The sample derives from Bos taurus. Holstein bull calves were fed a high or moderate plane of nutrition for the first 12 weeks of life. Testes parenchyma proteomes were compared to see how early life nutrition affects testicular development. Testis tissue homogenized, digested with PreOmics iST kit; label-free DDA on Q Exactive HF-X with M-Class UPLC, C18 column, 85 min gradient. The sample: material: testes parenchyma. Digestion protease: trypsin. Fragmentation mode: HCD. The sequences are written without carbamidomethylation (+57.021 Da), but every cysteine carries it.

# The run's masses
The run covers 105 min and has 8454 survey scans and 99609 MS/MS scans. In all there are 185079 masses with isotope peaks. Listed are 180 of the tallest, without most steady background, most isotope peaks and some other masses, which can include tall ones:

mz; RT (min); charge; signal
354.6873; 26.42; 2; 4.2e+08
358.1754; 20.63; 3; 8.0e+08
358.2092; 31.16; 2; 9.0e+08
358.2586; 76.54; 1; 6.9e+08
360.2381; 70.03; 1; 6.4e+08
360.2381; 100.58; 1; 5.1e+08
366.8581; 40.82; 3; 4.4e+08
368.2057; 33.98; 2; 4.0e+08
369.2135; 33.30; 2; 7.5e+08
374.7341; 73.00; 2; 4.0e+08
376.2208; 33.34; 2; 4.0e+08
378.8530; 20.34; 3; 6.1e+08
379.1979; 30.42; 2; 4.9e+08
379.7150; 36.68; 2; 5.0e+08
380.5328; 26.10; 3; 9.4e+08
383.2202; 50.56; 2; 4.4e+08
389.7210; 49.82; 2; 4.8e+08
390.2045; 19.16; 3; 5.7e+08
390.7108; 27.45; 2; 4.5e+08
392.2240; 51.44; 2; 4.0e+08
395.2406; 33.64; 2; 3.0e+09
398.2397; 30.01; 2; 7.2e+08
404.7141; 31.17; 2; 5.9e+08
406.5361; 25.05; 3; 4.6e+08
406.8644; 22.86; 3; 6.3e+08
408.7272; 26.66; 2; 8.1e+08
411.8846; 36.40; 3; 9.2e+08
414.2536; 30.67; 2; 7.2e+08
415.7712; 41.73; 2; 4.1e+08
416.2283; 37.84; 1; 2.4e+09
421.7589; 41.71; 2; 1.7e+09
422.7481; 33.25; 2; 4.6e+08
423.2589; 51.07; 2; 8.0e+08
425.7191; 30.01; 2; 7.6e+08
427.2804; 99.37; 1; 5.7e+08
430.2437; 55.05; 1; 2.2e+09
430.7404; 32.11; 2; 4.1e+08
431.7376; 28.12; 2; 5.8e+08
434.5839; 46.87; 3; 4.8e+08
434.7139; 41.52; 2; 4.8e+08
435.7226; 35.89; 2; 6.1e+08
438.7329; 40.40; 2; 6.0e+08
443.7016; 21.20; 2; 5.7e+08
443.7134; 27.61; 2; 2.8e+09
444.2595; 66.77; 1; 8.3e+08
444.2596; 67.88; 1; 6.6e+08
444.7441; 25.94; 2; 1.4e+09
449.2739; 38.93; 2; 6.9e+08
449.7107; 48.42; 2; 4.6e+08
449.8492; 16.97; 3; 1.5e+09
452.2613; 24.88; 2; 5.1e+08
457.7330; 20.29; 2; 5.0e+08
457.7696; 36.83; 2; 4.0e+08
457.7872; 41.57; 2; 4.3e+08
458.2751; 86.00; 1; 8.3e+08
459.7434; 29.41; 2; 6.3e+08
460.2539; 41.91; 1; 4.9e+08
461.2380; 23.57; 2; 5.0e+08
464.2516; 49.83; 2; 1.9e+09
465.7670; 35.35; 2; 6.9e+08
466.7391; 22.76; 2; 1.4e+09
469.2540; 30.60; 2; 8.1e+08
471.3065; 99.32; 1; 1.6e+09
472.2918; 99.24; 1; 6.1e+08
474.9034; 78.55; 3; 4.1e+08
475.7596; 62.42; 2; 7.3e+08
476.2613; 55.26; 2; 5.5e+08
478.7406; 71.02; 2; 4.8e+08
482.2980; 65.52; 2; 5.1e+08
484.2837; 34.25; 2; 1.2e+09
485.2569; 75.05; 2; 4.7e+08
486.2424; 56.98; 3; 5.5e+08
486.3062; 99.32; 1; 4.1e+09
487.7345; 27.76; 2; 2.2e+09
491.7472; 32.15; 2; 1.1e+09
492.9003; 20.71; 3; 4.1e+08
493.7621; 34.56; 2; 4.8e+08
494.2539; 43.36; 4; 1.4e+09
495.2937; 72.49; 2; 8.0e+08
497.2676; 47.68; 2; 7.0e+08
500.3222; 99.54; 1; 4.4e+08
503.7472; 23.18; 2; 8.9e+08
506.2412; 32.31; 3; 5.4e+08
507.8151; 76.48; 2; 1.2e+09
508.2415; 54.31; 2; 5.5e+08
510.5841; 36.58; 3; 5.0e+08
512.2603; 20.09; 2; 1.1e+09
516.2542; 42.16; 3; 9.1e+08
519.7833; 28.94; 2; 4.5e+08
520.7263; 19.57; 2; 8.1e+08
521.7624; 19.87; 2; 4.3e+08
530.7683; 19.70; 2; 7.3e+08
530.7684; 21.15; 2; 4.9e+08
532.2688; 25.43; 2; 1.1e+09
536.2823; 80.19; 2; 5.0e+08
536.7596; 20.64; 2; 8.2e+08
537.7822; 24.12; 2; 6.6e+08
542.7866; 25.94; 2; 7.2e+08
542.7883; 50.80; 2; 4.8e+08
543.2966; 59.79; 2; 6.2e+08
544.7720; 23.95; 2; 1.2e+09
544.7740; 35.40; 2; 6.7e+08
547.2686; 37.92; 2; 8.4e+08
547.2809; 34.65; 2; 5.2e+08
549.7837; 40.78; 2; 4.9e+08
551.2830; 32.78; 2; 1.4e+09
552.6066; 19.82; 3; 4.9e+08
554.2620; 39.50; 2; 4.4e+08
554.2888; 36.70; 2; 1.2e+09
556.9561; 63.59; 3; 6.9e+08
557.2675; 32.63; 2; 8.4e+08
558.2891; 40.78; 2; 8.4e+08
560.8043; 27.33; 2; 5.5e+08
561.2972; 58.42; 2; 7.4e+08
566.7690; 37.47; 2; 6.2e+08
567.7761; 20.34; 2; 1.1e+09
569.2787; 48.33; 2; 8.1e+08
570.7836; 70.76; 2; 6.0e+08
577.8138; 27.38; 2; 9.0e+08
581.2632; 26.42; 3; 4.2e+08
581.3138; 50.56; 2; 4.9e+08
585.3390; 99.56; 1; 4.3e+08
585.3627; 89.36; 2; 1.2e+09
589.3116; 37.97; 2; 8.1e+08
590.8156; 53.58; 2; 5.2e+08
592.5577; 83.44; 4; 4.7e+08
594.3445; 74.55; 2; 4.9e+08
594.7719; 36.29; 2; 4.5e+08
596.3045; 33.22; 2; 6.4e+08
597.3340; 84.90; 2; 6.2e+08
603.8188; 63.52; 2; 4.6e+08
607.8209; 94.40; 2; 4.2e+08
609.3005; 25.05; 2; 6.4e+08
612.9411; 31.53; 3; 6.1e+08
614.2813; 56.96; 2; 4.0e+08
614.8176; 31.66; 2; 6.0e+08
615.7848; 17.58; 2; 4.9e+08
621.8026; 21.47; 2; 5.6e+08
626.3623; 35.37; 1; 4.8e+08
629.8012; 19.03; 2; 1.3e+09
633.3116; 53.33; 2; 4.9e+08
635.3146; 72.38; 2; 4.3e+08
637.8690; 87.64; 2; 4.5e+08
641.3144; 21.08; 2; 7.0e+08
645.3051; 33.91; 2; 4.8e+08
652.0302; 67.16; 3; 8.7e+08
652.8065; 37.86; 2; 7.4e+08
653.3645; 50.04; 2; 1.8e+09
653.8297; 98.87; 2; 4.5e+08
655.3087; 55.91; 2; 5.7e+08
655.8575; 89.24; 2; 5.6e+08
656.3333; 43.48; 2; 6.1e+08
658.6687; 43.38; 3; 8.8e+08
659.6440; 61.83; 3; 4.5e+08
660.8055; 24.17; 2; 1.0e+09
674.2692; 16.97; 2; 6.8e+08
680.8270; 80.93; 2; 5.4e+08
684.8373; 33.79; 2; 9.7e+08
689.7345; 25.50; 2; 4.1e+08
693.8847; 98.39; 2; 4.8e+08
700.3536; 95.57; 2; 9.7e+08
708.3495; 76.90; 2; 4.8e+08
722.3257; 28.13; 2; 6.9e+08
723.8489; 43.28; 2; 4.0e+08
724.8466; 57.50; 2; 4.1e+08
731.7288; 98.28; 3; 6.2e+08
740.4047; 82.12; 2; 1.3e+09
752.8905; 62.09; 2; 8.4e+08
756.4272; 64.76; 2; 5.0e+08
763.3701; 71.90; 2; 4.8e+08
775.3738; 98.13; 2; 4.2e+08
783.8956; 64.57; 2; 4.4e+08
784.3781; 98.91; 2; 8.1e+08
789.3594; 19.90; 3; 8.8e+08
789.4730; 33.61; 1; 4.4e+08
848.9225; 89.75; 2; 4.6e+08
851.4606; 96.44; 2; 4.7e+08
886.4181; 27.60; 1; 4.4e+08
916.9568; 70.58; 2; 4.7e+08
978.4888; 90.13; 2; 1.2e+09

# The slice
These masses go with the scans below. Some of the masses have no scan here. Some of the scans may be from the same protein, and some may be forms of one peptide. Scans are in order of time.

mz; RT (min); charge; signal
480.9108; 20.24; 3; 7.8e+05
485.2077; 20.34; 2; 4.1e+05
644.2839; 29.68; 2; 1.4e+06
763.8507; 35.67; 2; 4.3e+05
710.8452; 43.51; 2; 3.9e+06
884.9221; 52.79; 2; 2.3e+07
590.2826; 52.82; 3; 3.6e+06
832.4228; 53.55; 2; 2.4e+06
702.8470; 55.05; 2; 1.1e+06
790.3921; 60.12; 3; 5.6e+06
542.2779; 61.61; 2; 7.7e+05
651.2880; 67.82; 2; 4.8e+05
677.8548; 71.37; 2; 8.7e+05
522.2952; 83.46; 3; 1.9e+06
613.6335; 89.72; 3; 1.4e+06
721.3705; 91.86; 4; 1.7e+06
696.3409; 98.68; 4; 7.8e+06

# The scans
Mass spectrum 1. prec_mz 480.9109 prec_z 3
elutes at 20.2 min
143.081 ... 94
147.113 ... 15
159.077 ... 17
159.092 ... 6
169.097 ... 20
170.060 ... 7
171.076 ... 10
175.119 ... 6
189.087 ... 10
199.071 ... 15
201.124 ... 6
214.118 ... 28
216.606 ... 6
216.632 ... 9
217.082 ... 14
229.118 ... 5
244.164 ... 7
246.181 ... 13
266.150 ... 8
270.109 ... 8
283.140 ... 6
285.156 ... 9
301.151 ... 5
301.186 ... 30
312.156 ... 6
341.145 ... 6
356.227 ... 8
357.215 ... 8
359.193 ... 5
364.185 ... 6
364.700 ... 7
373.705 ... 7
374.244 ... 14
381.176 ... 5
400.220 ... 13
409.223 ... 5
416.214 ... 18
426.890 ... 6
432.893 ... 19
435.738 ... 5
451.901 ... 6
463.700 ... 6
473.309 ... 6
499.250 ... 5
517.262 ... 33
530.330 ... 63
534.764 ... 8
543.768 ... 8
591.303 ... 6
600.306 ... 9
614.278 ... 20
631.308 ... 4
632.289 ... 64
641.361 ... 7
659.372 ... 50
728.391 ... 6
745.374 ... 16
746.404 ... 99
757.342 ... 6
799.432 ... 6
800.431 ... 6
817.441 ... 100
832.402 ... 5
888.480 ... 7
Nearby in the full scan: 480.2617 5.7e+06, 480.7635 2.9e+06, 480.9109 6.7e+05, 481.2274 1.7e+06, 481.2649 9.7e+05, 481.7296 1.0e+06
Fragment assignments:
175.12  y1 +R
543.77  y8++
600.31  y9++ +L
432.89  y10+++ +P
451.90  y11+++ +G
534.76  y8-H2O++
591.30  y9-H2O++
214.12  a3
Call: SGPLEEPERDRR
Confidence in the match: very likely
Alternative assignments: none
Source protein: Coiled-coil domain containing 9 (CCDC9, F6QX85)
Probable co-eluting peptide: AAASEGVQVK (2+, m/z 480.26): b2 143.08, y1 147.11, y2 246.18, b4 301.15, y4 473.31, y5 530.33, y6 659.37, y7 746.40, y8 817.44, y9 888.48

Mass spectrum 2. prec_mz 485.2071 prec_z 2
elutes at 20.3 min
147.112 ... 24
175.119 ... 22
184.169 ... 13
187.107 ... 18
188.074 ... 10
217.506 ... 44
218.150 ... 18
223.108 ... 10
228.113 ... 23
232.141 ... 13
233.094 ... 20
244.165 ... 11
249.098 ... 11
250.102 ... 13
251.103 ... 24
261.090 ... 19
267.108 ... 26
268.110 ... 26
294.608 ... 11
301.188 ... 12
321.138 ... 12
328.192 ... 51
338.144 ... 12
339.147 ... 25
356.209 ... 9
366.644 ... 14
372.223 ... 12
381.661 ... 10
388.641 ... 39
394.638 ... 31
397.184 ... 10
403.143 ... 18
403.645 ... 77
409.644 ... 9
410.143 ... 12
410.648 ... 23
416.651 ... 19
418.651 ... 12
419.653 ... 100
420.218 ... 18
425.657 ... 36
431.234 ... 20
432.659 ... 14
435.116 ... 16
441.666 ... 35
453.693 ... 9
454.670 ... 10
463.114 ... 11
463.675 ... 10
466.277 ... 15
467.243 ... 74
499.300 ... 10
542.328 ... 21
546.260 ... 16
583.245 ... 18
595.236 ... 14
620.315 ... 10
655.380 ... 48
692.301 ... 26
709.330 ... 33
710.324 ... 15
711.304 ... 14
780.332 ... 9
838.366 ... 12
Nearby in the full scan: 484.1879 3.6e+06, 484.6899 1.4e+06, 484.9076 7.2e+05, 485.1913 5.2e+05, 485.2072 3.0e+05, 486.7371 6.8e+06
Fragment assignments:
175.12  y1 +R
232.14  y2 +G
431.23  y4 +QA
546.26  y5 +D
709.33  y6 +Y
838.37  y7 +E
261.09  b2 +ME
692.30  y6-NH3
233.09  a2
Call: MEYDQAGR
Confidence in the match: very likely
Alternative assignments: none
Source protein: Teneurin-4 (TENM4, A0A3Q1N0V2)

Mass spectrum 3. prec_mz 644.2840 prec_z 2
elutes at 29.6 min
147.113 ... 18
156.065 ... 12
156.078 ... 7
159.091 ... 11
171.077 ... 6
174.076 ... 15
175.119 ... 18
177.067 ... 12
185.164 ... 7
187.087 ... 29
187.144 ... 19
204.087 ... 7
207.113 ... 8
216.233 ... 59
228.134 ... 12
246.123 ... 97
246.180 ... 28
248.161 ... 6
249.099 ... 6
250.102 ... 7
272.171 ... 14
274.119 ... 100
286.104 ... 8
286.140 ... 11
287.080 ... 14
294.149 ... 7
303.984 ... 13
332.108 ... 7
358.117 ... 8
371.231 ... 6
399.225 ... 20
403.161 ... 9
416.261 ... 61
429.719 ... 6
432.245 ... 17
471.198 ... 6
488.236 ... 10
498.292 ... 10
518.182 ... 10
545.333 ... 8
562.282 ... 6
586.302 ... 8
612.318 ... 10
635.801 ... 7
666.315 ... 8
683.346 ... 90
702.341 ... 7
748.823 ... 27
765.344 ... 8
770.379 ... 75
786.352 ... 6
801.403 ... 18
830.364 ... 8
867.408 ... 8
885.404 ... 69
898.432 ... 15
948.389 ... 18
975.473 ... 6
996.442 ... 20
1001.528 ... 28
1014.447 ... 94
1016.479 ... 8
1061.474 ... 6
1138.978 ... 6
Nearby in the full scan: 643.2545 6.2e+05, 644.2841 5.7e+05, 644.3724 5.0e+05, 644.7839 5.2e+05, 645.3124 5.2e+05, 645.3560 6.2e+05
Fragment assignments:
175.12  y1 +R
272.17  y2 +P
683.35  y6
770.38  y7 +S
885.40  y8 +D
1014.45  y9 +E
274.12  b2 +SW
403.16  b3 +E
518.18  b4 +D
666.32  y6-NH3
996.44  y9-H2O
246.12  a2
332.11  internal-EDS
159.09  imm(W)
Call: SWEDSPGEQPR
Confidence in the match: near certain
Alternative assignments: none
Source protein: Coiled-coil domain containing 9 (CCDC9, F6QX85)

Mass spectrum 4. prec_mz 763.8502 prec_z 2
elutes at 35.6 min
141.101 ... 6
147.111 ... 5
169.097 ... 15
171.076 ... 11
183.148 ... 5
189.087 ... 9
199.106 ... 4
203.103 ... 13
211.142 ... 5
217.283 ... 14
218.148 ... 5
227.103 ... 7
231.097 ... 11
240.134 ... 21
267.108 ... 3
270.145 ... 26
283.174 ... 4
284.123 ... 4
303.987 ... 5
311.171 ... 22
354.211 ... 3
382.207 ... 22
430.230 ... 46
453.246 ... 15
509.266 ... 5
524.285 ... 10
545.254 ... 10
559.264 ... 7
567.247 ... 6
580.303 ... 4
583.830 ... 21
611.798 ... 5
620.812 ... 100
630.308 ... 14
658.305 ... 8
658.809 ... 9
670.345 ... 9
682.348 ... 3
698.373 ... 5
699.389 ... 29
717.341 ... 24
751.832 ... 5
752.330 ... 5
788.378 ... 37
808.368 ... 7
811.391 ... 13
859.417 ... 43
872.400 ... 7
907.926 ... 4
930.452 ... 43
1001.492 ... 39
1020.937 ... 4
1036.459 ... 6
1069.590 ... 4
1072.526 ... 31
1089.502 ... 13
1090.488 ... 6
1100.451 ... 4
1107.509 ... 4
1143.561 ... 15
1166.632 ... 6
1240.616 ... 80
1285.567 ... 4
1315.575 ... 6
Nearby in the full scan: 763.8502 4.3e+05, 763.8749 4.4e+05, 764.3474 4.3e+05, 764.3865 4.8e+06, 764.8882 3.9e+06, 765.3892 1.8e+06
Fragment assignments:
567.25  y5
1100.45  y10
1285.57  y13 +GGA
1107.51  y11-CH4SO
Call: AGLGGAGDM[+15.9949]TLSM[+15.9949]TGR
Confidence in the match: toss-up
Alternative assignments: none
Source protein: Coiled-coil domain containing 9 (CCDC9, F6QX85), if the peptide is right

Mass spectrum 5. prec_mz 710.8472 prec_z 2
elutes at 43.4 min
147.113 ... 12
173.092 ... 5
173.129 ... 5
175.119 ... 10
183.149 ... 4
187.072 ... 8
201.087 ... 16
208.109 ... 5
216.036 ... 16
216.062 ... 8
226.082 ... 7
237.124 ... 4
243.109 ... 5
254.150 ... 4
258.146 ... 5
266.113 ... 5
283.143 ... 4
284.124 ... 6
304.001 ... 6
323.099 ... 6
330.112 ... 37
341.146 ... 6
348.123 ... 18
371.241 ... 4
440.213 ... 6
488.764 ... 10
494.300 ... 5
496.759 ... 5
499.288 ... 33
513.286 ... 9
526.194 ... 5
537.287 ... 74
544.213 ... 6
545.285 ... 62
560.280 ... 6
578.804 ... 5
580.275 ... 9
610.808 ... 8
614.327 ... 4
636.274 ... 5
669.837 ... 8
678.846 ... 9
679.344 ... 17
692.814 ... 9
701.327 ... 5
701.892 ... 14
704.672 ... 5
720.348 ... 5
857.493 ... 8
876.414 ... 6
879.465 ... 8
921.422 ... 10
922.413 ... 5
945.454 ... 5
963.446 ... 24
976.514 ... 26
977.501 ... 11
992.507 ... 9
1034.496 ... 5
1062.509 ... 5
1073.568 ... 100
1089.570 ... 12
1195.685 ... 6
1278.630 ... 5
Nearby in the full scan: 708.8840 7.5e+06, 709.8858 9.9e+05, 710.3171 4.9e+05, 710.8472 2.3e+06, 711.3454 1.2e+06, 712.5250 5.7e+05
Fragment assignments:
147.11  y1 +K
580.28  y5
679.34  y6 +V
879.47  y8 +SI
976.51  y9 +P
488.76  y9++
1073.57  y10 +P
537.29  y10++
610.81  y11++ +M[+15.9949]
201.09  b2 +EA
348.12  b3 +M[+15.9949]
258.15  y2-NH3
578.80  y11-CH4SO++
284.12  b3-CH4SO
330.11  b3-H2O
173.09  a2
678.85  prec-CH4SO++
494.30  internal-PPSIV
Call: EAM[+15.9949]PPSIVMSSQK
Confidence in the match: near certain
Alternative assignments: none
Source protein: NADH dehydrogenase [ubiquinone] 1 alpha subcomplex subunit 7 (NDUFA7, Q05752)
Probable co-eluting peptide: GEATVSFDDPPSAK (2+, m/z 710.83): b2 187.07, y5 499.29, y8 876.41, y9 963.45, y10 1062.51

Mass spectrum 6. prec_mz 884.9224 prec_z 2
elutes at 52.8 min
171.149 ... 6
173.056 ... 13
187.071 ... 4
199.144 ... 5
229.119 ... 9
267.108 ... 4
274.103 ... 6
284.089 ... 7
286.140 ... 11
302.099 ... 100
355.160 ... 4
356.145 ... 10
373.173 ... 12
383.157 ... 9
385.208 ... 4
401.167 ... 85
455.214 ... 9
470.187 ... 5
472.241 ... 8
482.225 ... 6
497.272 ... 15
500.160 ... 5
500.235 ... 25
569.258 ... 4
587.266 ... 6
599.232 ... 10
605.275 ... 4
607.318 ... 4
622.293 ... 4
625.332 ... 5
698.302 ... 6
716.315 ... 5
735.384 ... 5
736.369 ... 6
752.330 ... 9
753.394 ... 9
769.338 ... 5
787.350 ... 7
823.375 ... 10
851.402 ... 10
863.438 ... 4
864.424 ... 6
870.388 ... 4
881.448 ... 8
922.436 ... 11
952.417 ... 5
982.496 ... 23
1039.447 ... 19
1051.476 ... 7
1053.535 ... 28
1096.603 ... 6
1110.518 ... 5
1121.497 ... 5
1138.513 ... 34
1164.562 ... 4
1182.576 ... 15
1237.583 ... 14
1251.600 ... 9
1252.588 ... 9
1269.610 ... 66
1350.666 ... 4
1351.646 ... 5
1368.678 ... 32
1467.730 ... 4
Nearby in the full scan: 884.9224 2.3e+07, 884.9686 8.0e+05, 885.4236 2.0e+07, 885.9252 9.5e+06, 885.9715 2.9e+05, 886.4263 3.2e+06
Fragment assignments:
497.27  y4
625.33  y5 +Q
753.39  y6 +Q
881.45  y7 +Q
982.50  y8 +T
1053.54  y9 +A
1182.58  y10 +E
1269.61  y11 +S
1368.68  y12 +V
173.06  b2 +DG
302.10  b3 +E
401.17  b4 +V
500.24  b5 +V
587.27  b6 +S
716.32  b7 +E
787.35  b8 +A
607.32  y5-H2O
735.38  y6-H2O
736.37  y6-NH3
863.44  y7-H2O
864.42  y7-NH3
1164.56  y10-H2O
1251.60  y11-H2O
1252.59  y11-NH3
1350.67  y12-H2O
1351.65  y12-NH3
284.09  b3-H2O
383.16  b4-H2O
482.23  b5-H2O
569.26  b6-H2O
698.30  b7-H2O
769.34  b8-H2O
870.39  b9-H2O
274.10  a3
373.17  a4
472.24  a5
171.15  internal-VV-CO
187.07  internal-GE
199.14  internal-VV
229.12  internal-EV
267.11  internal-HE
286.14  internal-GEV
385.21  internal-GEVV
Call: DGEVVSEATQQQHEVL
Confidence in the match: near certain
Alternative assignments: none
Source protein: Desmin (DES, O62654)

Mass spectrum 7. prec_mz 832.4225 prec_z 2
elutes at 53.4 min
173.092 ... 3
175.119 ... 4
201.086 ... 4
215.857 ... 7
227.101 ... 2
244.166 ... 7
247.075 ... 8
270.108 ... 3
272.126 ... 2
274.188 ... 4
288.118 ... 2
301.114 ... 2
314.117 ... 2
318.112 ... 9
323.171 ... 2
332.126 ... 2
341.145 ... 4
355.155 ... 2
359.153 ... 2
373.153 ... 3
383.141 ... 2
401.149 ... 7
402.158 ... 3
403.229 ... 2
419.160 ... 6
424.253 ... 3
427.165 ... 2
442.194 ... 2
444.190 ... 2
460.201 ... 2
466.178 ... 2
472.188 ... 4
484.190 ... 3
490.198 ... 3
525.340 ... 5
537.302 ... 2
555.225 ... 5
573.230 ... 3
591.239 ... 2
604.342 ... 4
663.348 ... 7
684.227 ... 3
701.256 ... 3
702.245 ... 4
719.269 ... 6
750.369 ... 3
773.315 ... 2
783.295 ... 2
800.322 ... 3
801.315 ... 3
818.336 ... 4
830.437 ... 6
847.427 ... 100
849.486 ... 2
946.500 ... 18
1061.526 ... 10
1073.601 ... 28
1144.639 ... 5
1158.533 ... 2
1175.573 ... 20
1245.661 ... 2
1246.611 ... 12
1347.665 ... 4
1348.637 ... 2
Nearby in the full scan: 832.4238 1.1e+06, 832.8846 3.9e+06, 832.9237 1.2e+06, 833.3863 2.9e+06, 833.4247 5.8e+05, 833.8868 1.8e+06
Fragment assignments:
244.17  y2 +PK
525.34  y5 +PAL
424.25  y8++ +PPQ
1073.60  y10 +PE
537.30  y10++
1144.64  y11 +A
1245.66  y12 +T
201.09  b2 +EA
332.13  b3 +M
419.16  b4 +S
591.24  b6 +TA
314.12  b3-H2O
401.15  b4-H2O
573.23  b6-H2O
173.09  a2
323.17  internal-PPQ
604.34  internal-PPQPAL
Call: EAMSTAPEPPQPALPK
Confidence in the match: near certain
Alternative assignments: none
Source protein: Coiled-coil domain containing 9 (CCDC9, F6QX85)

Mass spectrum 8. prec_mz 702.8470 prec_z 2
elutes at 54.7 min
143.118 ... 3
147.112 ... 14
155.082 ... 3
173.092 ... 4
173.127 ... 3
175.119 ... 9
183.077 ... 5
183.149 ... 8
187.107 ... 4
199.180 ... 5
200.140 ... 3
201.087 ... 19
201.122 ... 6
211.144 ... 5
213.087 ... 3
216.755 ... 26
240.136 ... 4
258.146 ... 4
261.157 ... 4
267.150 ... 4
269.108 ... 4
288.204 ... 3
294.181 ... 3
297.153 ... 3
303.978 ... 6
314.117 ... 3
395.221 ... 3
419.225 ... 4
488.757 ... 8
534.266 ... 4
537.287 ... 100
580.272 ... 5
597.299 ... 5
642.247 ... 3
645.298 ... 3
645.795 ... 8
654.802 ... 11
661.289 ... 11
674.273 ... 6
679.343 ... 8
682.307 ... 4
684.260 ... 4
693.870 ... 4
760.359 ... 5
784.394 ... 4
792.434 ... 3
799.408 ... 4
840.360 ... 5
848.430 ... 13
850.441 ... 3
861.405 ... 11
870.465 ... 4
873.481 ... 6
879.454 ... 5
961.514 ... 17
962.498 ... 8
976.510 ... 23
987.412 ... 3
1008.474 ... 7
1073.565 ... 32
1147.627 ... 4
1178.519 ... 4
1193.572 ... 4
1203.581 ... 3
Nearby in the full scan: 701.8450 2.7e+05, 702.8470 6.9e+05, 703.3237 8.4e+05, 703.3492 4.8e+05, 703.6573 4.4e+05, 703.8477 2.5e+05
Compared with scan 5, the neutral mass is about 16.00 Da lighter. Shared peaks include scan 5's y1, y5, y6, y8, y9, y9++, y10 and y10++.
Fragment assignments:
147.11  y1 +K
580.27  y5
679.34  y6 +V
792.43  y7 +I
879.45  y8 +S
976.51  y9 +P
488.76  y9++
1073.57  y10 +P
537.29  y10++
201.09  b2 +EA
258.15  y2-NH3
183.08  b2-H2O
314.12  b3-H2O
173.09  a2
173.13  internal-SI-CO
201.12  internal-SI
Call: EAMPPSIVMSSQK
Confidence in the match: near certain
Alternative assignments: none
Source protein: NADH dehydrogenase [ubiquinone] 1 alpha subcomplex subunit 7 (NDUFA7, Q05752)

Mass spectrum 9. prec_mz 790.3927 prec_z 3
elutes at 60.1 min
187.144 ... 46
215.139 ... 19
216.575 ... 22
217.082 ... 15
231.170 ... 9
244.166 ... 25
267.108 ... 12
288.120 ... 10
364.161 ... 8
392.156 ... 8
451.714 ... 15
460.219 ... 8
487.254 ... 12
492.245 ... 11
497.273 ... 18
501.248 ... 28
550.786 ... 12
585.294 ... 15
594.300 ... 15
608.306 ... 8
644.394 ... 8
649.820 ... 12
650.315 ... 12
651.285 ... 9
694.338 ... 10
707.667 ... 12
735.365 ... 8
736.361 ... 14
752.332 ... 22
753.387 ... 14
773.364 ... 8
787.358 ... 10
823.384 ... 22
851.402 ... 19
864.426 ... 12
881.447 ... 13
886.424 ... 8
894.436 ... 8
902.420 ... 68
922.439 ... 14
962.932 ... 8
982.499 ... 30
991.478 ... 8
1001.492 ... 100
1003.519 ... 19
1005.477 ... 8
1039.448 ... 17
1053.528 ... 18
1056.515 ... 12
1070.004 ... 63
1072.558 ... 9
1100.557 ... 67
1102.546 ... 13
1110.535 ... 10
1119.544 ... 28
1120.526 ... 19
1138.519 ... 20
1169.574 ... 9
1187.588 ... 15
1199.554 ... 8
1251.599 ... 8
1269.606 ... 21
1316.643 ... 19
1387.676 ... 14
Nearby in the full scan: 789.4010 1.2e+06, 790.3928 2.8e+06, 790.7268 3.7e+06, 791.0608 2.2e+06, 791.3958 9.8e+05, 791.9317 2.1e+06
Against scan 6, the neutral mass is about 600.33 Da heavier. Shared peaks include that scan's y4, y6, y7, y8, y9 and y11. Moved by the same mass: scan 6's b3 to 902.42 (b8 here), b4 to 1001.49 (b9 here), b5 to 1100.56 (b10 here), b6 to 1187.59 (b11 here), b7 to 1316.64 (b12 here).
Fragment assignments:
231.17  y2 +VL
497.27  y4 +HE
753.39  y6 +QQ
881.45  y7 +Q
982.50  y8 +T
1053.53  y9 +A
1269.61  y11 +SE
215.14  b2 +TI
902.42  b8
451.71  b8++
1001.49  b9 +V
501.25  b9++
1100.56  b10 +V
550.79  b10++
1187.59  b11 +S
594.30  b11++
1316.64  b12 +E
1387.68  b13 +A
694.34  b13++
1005.48  b18++
1070.00  b19++ +E
1119.54  b20++ +V
608.31  y5-NH3
736.36  y6-NH3
864.43  y7-NH3
1251.60  y11-H2O
492.25  b9-H2O++
1169.57  b11-H2O
585.29  b11-H2O++
649.82  b12-H2O++
650.32  b12-NH3++
1110.54  b20-H2O++
187.14  a2
1072.56  a10
217.08  internal-SE
267.11  internal-HE
288.12  internal-SEA
Call: TIETRDGEVVSEATQQQHEVL
Confidence in the match: near certain
Alternative assignments: none
Source protein: Desmin (DES, O62654)

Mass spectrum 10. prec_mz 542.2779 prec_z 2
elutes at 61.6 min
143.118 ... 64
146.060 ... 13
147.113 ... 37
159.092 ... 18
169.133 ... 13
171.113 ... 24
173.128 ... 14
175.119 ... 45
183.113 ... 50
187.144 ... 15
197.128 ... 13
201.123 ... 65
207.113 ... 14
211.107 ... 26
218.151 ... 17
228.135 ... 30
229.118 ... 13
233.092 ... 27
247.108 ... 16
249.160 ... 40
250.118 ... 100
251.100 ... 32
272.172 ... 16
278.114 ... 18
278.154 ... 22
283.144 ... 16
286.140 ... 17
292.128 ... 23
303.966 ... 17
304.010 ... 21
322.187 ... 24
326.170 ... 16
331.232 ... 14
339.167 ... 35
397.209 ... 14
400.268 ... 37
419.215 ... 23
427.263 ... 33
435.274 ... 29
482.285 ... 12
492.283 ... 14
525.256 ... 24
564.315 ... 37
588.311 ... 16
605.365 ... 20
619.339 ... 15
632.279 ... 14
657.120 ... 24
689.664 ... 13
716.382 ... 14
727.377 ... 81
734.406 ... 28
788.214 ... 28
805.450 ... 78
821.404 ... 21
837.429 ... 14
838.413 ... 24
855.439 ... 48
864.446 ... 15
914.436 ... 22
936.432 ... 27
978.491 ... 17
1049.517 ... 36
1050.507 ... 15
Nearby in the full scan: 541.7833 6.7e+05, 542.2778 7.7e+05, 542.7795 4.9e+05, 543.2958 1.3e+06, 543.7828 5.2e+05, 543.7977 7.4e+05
Fragment assignments:
175.12  y1 +R
322.19  y2 +F
435.27  y3 +I
564.32  y4 +E
727.38  y5 +Y
855.44  y6 +Q
229.12  b2 +EV
837.43  y6-H2O
838.41  y6-NH3
419.22  y6-H2O++
211.11  b2-H2O
339.17  b3-H2O
201.12  a2
Call: EVQYEIFR
Confidence in the match: near certain
Alternative assignments: none
Source protein: Teneurin-4 (TENM4, A0A3Q1N0V2)

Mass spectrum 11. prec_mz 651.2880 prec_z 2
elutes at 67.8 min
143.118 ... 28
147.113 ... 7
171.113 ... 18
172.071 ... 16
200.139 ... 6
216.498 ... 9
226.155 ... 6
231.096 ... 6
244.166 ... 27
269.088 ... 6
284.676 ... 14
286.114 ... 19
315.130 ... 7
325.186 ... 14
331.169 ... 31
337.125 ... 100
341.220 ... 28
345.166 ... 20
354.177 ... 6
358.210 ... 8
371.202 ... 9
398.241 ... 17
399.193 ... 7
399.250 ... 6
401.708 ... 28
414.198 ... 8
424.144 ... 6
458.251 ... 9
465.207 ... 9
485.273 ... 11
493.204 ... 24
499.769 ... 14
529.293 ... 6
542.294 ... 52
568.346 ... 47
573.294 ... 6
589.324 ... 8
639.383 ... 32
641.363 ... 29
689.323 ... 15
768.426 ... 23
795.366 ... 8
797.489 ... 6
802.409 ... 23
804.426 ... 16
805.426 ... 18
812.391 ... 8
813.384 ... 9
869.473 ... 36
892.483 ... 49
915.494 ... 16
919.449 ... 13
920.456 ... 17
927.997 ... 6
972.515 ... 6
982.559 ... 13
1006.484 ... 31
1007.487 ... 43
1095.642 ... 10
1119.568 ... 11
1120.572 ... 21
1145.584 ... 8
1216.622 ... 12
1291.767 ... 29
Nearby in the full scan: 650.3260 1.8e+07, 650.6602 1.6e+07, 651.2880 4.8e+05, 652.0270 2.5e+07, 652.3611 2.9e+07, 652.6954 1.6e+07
Fragment assignments: -
Call: no confident match
Part of the spectrum fits: VAPEEHPVLLTEAPLNPK (3+, m/z 652.03): y1 147.11, b2 171.11, y2 244.17, y3 358.21, y5 568.35, y6 639.38, y7 768.43, y8 869.47, b9 972.52, y9 982.56, y10 1095.64, y12 1291.77

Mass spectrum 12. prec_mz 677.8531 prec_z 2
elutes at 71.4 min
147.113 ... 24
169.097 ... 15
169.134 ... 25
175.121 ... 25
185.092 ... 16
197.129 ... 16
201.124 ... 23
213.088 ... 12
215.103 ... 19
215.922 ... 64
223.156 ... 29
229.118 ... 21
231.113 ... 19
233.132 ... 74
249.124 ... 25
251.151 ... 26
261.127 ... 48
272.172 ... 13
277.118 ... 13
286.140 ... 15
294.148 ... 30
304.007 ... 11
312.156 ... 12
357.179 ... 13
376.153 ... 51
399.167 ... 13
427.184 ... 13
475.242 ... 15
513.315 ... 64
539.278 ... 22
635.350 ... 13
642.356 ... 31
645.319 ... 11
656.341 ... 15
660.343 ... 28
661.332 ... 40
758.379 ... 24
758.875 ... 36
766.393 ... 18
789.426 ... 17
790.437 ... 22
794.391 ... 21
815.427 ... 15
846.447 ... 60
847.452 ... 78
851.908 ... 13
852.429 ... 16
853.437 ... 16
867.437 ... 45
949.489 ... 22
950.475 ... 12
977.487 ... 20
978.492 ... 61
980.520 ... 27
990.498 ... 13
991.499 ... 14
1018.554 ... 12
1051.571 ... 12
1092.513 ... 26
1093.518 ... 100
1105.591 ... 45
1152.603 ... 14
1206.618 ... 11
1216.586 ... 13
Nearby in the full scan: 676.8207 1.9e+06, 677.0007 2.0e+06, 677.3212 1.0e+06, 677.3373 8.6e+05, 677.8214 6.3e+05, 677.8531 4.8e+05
Fragment assignments:
147.11  y1 +K
635.35  y6
766.39  y7 +M
980.52  y9 +LT
1051.57  y10 +A
1152.60  y11 +T
867.44  b8
185.09  b2-H2O
286.14  b3-H2O
357.18  b4-H2O
1092.51  b11-NH3
Call: TTTALTMFNAGVK
Confidence in the match: very likely
Alternative assignments: none
Source protein: N-fatty-acyl-amino acid synthase/hydrolase PM20D1 (PM20D1, Q2T9M7)

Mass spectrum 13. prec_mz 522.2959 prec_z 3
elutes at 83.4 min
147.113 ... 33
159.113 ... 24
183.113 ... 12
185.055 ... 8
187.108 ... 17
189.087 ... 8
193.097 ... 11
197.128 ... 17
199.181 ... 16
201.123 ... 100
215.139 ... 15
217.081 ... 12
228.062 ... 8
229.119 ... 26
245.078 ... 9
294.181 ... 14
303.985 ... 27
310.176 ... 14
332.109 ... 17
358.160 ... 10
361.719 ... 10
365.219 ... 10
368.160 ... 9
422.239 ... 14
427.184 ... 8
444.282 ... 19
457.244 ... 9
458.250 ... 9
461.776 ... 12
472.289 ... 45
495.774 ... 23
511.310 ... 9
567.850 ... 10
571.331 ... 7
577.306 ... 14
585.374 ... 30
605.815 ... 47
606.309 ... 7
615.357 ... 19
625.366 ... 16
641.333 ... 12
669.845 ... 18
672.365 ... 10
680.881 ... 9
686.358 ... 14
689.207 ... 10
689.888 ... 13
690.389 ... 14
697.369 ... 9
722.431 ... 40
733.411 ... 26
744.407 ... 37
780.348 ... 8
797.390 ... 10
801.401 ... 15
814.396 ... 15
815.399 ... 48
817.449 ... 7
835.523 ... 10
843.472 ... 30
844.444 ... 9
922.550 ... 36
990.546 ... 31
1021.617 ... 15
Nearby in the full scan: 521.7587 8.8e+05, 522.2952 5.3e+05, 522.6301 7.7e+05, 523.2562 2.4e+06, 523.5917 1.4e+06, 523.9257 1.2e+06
Fragment assignments:
472.29  y4
585.37  y5 +L
722.43  y6 +H
361.72  y6++
835.52  y7 +I
922.55  y8 +S
461.78  y8++
1021.62  y9 +V
511.31  y9++
567.85  y10++ +L
625.37  y11++ +D
689.89  y12++ +E
733.41  y13++ +S
187.11  b2 +VS
680.88  y12-H2O++
159.11  a2
332.11  internal-SED
358.16  internal-EDL
690.39  y12++ iso1
Call: VSEDLVSIHLPLSR
Confidence in the match: near certain
Alternative assignments: none
Source protein: E3 ubiquitin-protein ligase (UBR1, E1BIW0)

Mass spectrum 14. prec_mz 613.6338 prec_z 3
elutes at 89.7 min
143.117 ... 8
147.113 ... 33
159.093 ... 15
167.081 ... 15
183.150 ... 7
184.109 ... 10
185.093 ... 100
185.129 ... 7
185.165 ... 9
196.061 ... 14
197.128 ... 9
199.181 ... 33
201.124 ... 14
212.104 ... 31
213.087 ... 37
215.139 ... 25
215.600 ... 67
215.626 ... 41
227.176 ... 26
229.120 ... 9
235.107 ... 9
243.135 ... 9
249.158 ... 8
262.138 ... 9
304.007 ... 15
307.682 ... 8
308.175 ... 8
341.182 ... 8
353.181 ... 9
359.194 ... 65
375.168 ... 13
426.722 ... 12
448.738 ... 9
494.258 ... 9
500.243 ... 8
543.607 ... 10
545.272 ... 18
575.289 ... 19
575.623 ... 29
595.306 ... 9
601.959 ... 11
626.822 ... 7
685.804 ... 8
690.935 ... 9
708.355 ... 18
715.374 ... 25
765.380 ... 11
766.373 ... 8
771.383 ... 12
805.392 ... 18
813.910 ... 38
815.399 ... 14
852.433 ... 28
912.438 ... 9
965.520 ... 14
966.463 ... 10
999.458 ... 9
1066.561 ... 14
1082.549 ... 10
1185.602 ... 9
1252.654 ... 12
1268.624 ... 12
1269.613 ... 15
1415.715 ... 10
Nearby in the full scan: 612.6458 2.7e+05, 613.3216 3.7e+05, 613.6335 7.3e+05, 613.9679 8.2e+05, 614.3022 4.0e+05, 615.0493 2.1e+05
Fragment assignments:
147.11  y1 +K
262.14  y2 +D
359.19  y3 +P
545.27  y4 +W
715.37  y6 +GL
852.43  y7 +H
426.72  y7++
965.52  y8 +I
1066.56  y9 +T
1252.65  y10 +W
626.82  y10++
1415.72  y11 +Y
708.36  y11++
765.38  y12++ +N
813.91  y13++ +P
575.29  y14+++ +P
213.09  b2 +DP
341.18  y3-H2O
805.39  y13-NH3++
185.09  a2
184.11  internal-PN-CO
197.13  internal-TI-H2O
212.10  internal-PN
215.14  internal-TI
375.17  internal-PNY
159.09  imm(W)
575.62  y14+++ iso1
Call: DPPNYWTIHGLWPDK
Confidence in the match: near certain
Alternative assignments: none
Source protein: RNASET2 protein (RNASET2, Q0III8)

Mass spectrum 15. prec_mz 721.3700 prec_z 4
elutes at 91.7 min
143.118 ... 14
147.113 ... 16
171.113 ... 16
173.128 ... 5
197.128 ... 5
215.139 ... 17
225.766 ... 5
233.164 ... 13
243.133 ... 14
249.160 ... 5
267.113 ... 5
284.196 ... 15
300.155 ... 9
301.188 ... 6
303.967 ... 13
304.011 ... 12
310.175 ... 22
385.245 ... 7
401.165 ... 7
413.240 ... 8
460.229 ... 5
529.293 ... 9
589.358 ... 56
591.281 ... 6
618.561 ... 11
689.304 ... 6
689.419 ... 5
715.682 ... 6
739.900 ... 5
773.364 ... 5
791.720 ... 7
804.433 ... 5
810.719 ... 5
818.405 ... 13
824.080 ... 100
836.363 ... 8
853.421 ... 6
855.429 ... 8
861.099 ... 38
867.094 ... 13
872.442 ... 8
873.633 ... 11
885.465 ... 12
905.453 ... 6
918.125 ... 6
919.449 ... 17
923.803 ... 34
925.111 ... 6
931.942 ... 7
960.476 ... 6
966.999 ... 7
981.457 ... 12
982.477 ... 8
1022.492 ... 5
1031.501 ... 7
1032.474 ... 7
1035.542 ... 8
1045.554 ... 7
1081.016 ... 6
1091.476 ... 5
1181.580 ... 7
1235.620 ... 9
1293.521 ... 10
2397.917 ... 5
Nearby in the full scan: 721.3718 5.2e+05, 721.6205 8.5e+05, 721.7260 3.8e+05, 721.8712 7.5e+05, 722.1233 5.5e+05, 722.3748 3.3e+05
Fragment assignments:
147.11  y1 +K
310.18  y2 +Y
589.36  y10++
739.90  y13++ +VSD
885.47  y15++ +YQ
967.00  y16++ +Y
1035.54  y17++ +H
1235.62  y21++
824.08  y21+++
867.09  y22+++ +E
923.80  y24+++ +GI
171.11  b2 +LG
284.20  b3 +I
413.24  b4 +E
1081.02  b19++
791.72  b21+++ +LV
143.12  a2
385.25  a4
215.14  internal-IE-CO
243.13  internal-IE
300.16  internal-GIE
401.17  internal-PSTD
Call: LGIEPSTDHYYQVSDIRDALVTVYK
Confidence in the match: near certain
Alternative assignments: none
Source protein: RNASET2 protein (RNASET2, Q0III8)

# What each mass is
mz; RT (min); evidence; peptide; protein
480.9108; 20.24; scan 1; SGPLEEPERDRR; CCDC9
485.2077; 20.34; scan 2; MEYDQAGR; TENM4
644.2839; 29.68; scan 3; SWEDSPGEQPR; CCDC9
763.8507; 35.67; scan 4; AGLGGAGDM[+15.9949]TLSM[+15.9949]TGR (uncertain); CCDC9, if the peptide is right
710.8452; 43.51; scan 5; EAM[+15.9949]PPSIVMSSQK; NDUFA7
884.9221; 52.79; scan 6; DGEVVSEATQQQHEVL; DES
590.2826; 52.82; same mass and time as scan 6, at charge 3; DGEVVSEATQQQHEVL; DES
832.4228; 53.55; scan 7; EAMSTAPEPPQPALPK; CCDC9
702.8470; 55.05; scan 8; EAMPPSIVMSSQK; NDUFA7
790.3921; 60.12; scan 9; TIETRDGEVVSEATQQQHEVL; DES
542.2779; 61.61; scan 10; EVQYEIFR; TENM4
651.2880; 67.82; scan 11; not assigned; -
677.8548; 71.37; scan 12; TTTALTMFNAGVK; PM20D1
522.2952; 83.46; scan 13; VSEDLVSIHLPLSR; UBR1
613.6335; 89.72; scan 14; DPPNYWTIHGLWPDK; RNASET2
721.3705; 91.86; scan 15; LGIEPSTDHYYQVSDIRDALVTVYK; RNASET2
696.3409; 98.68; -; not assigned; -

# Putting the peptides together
- Scans 1, 3 and 7: 3 peptides of Coiled-coil domain containing 9 (CCDC9, F6QX85). These scans cover residues 109-119, 199-210 and 368-383 of its 583 residues. Scan 4 may belong here too.
- Scans 2 and 10: 2 peptides of Teneurin-4 (TENM4, A0A3Q1N0V2). These scans cover residues 1984-1991 and 2232-2239 of its 2848 residues.
- Scans 6 and 9: 2 peptides of Desmin (DES, O62654). These scans cover residues 450-470 of its 470 residues.
- Scans 14 and 15: 2 peptides of RNASET2 protein (RNASET2, Q0III8). These scans cover residues 98-112 and 195-219 of its 291 residues.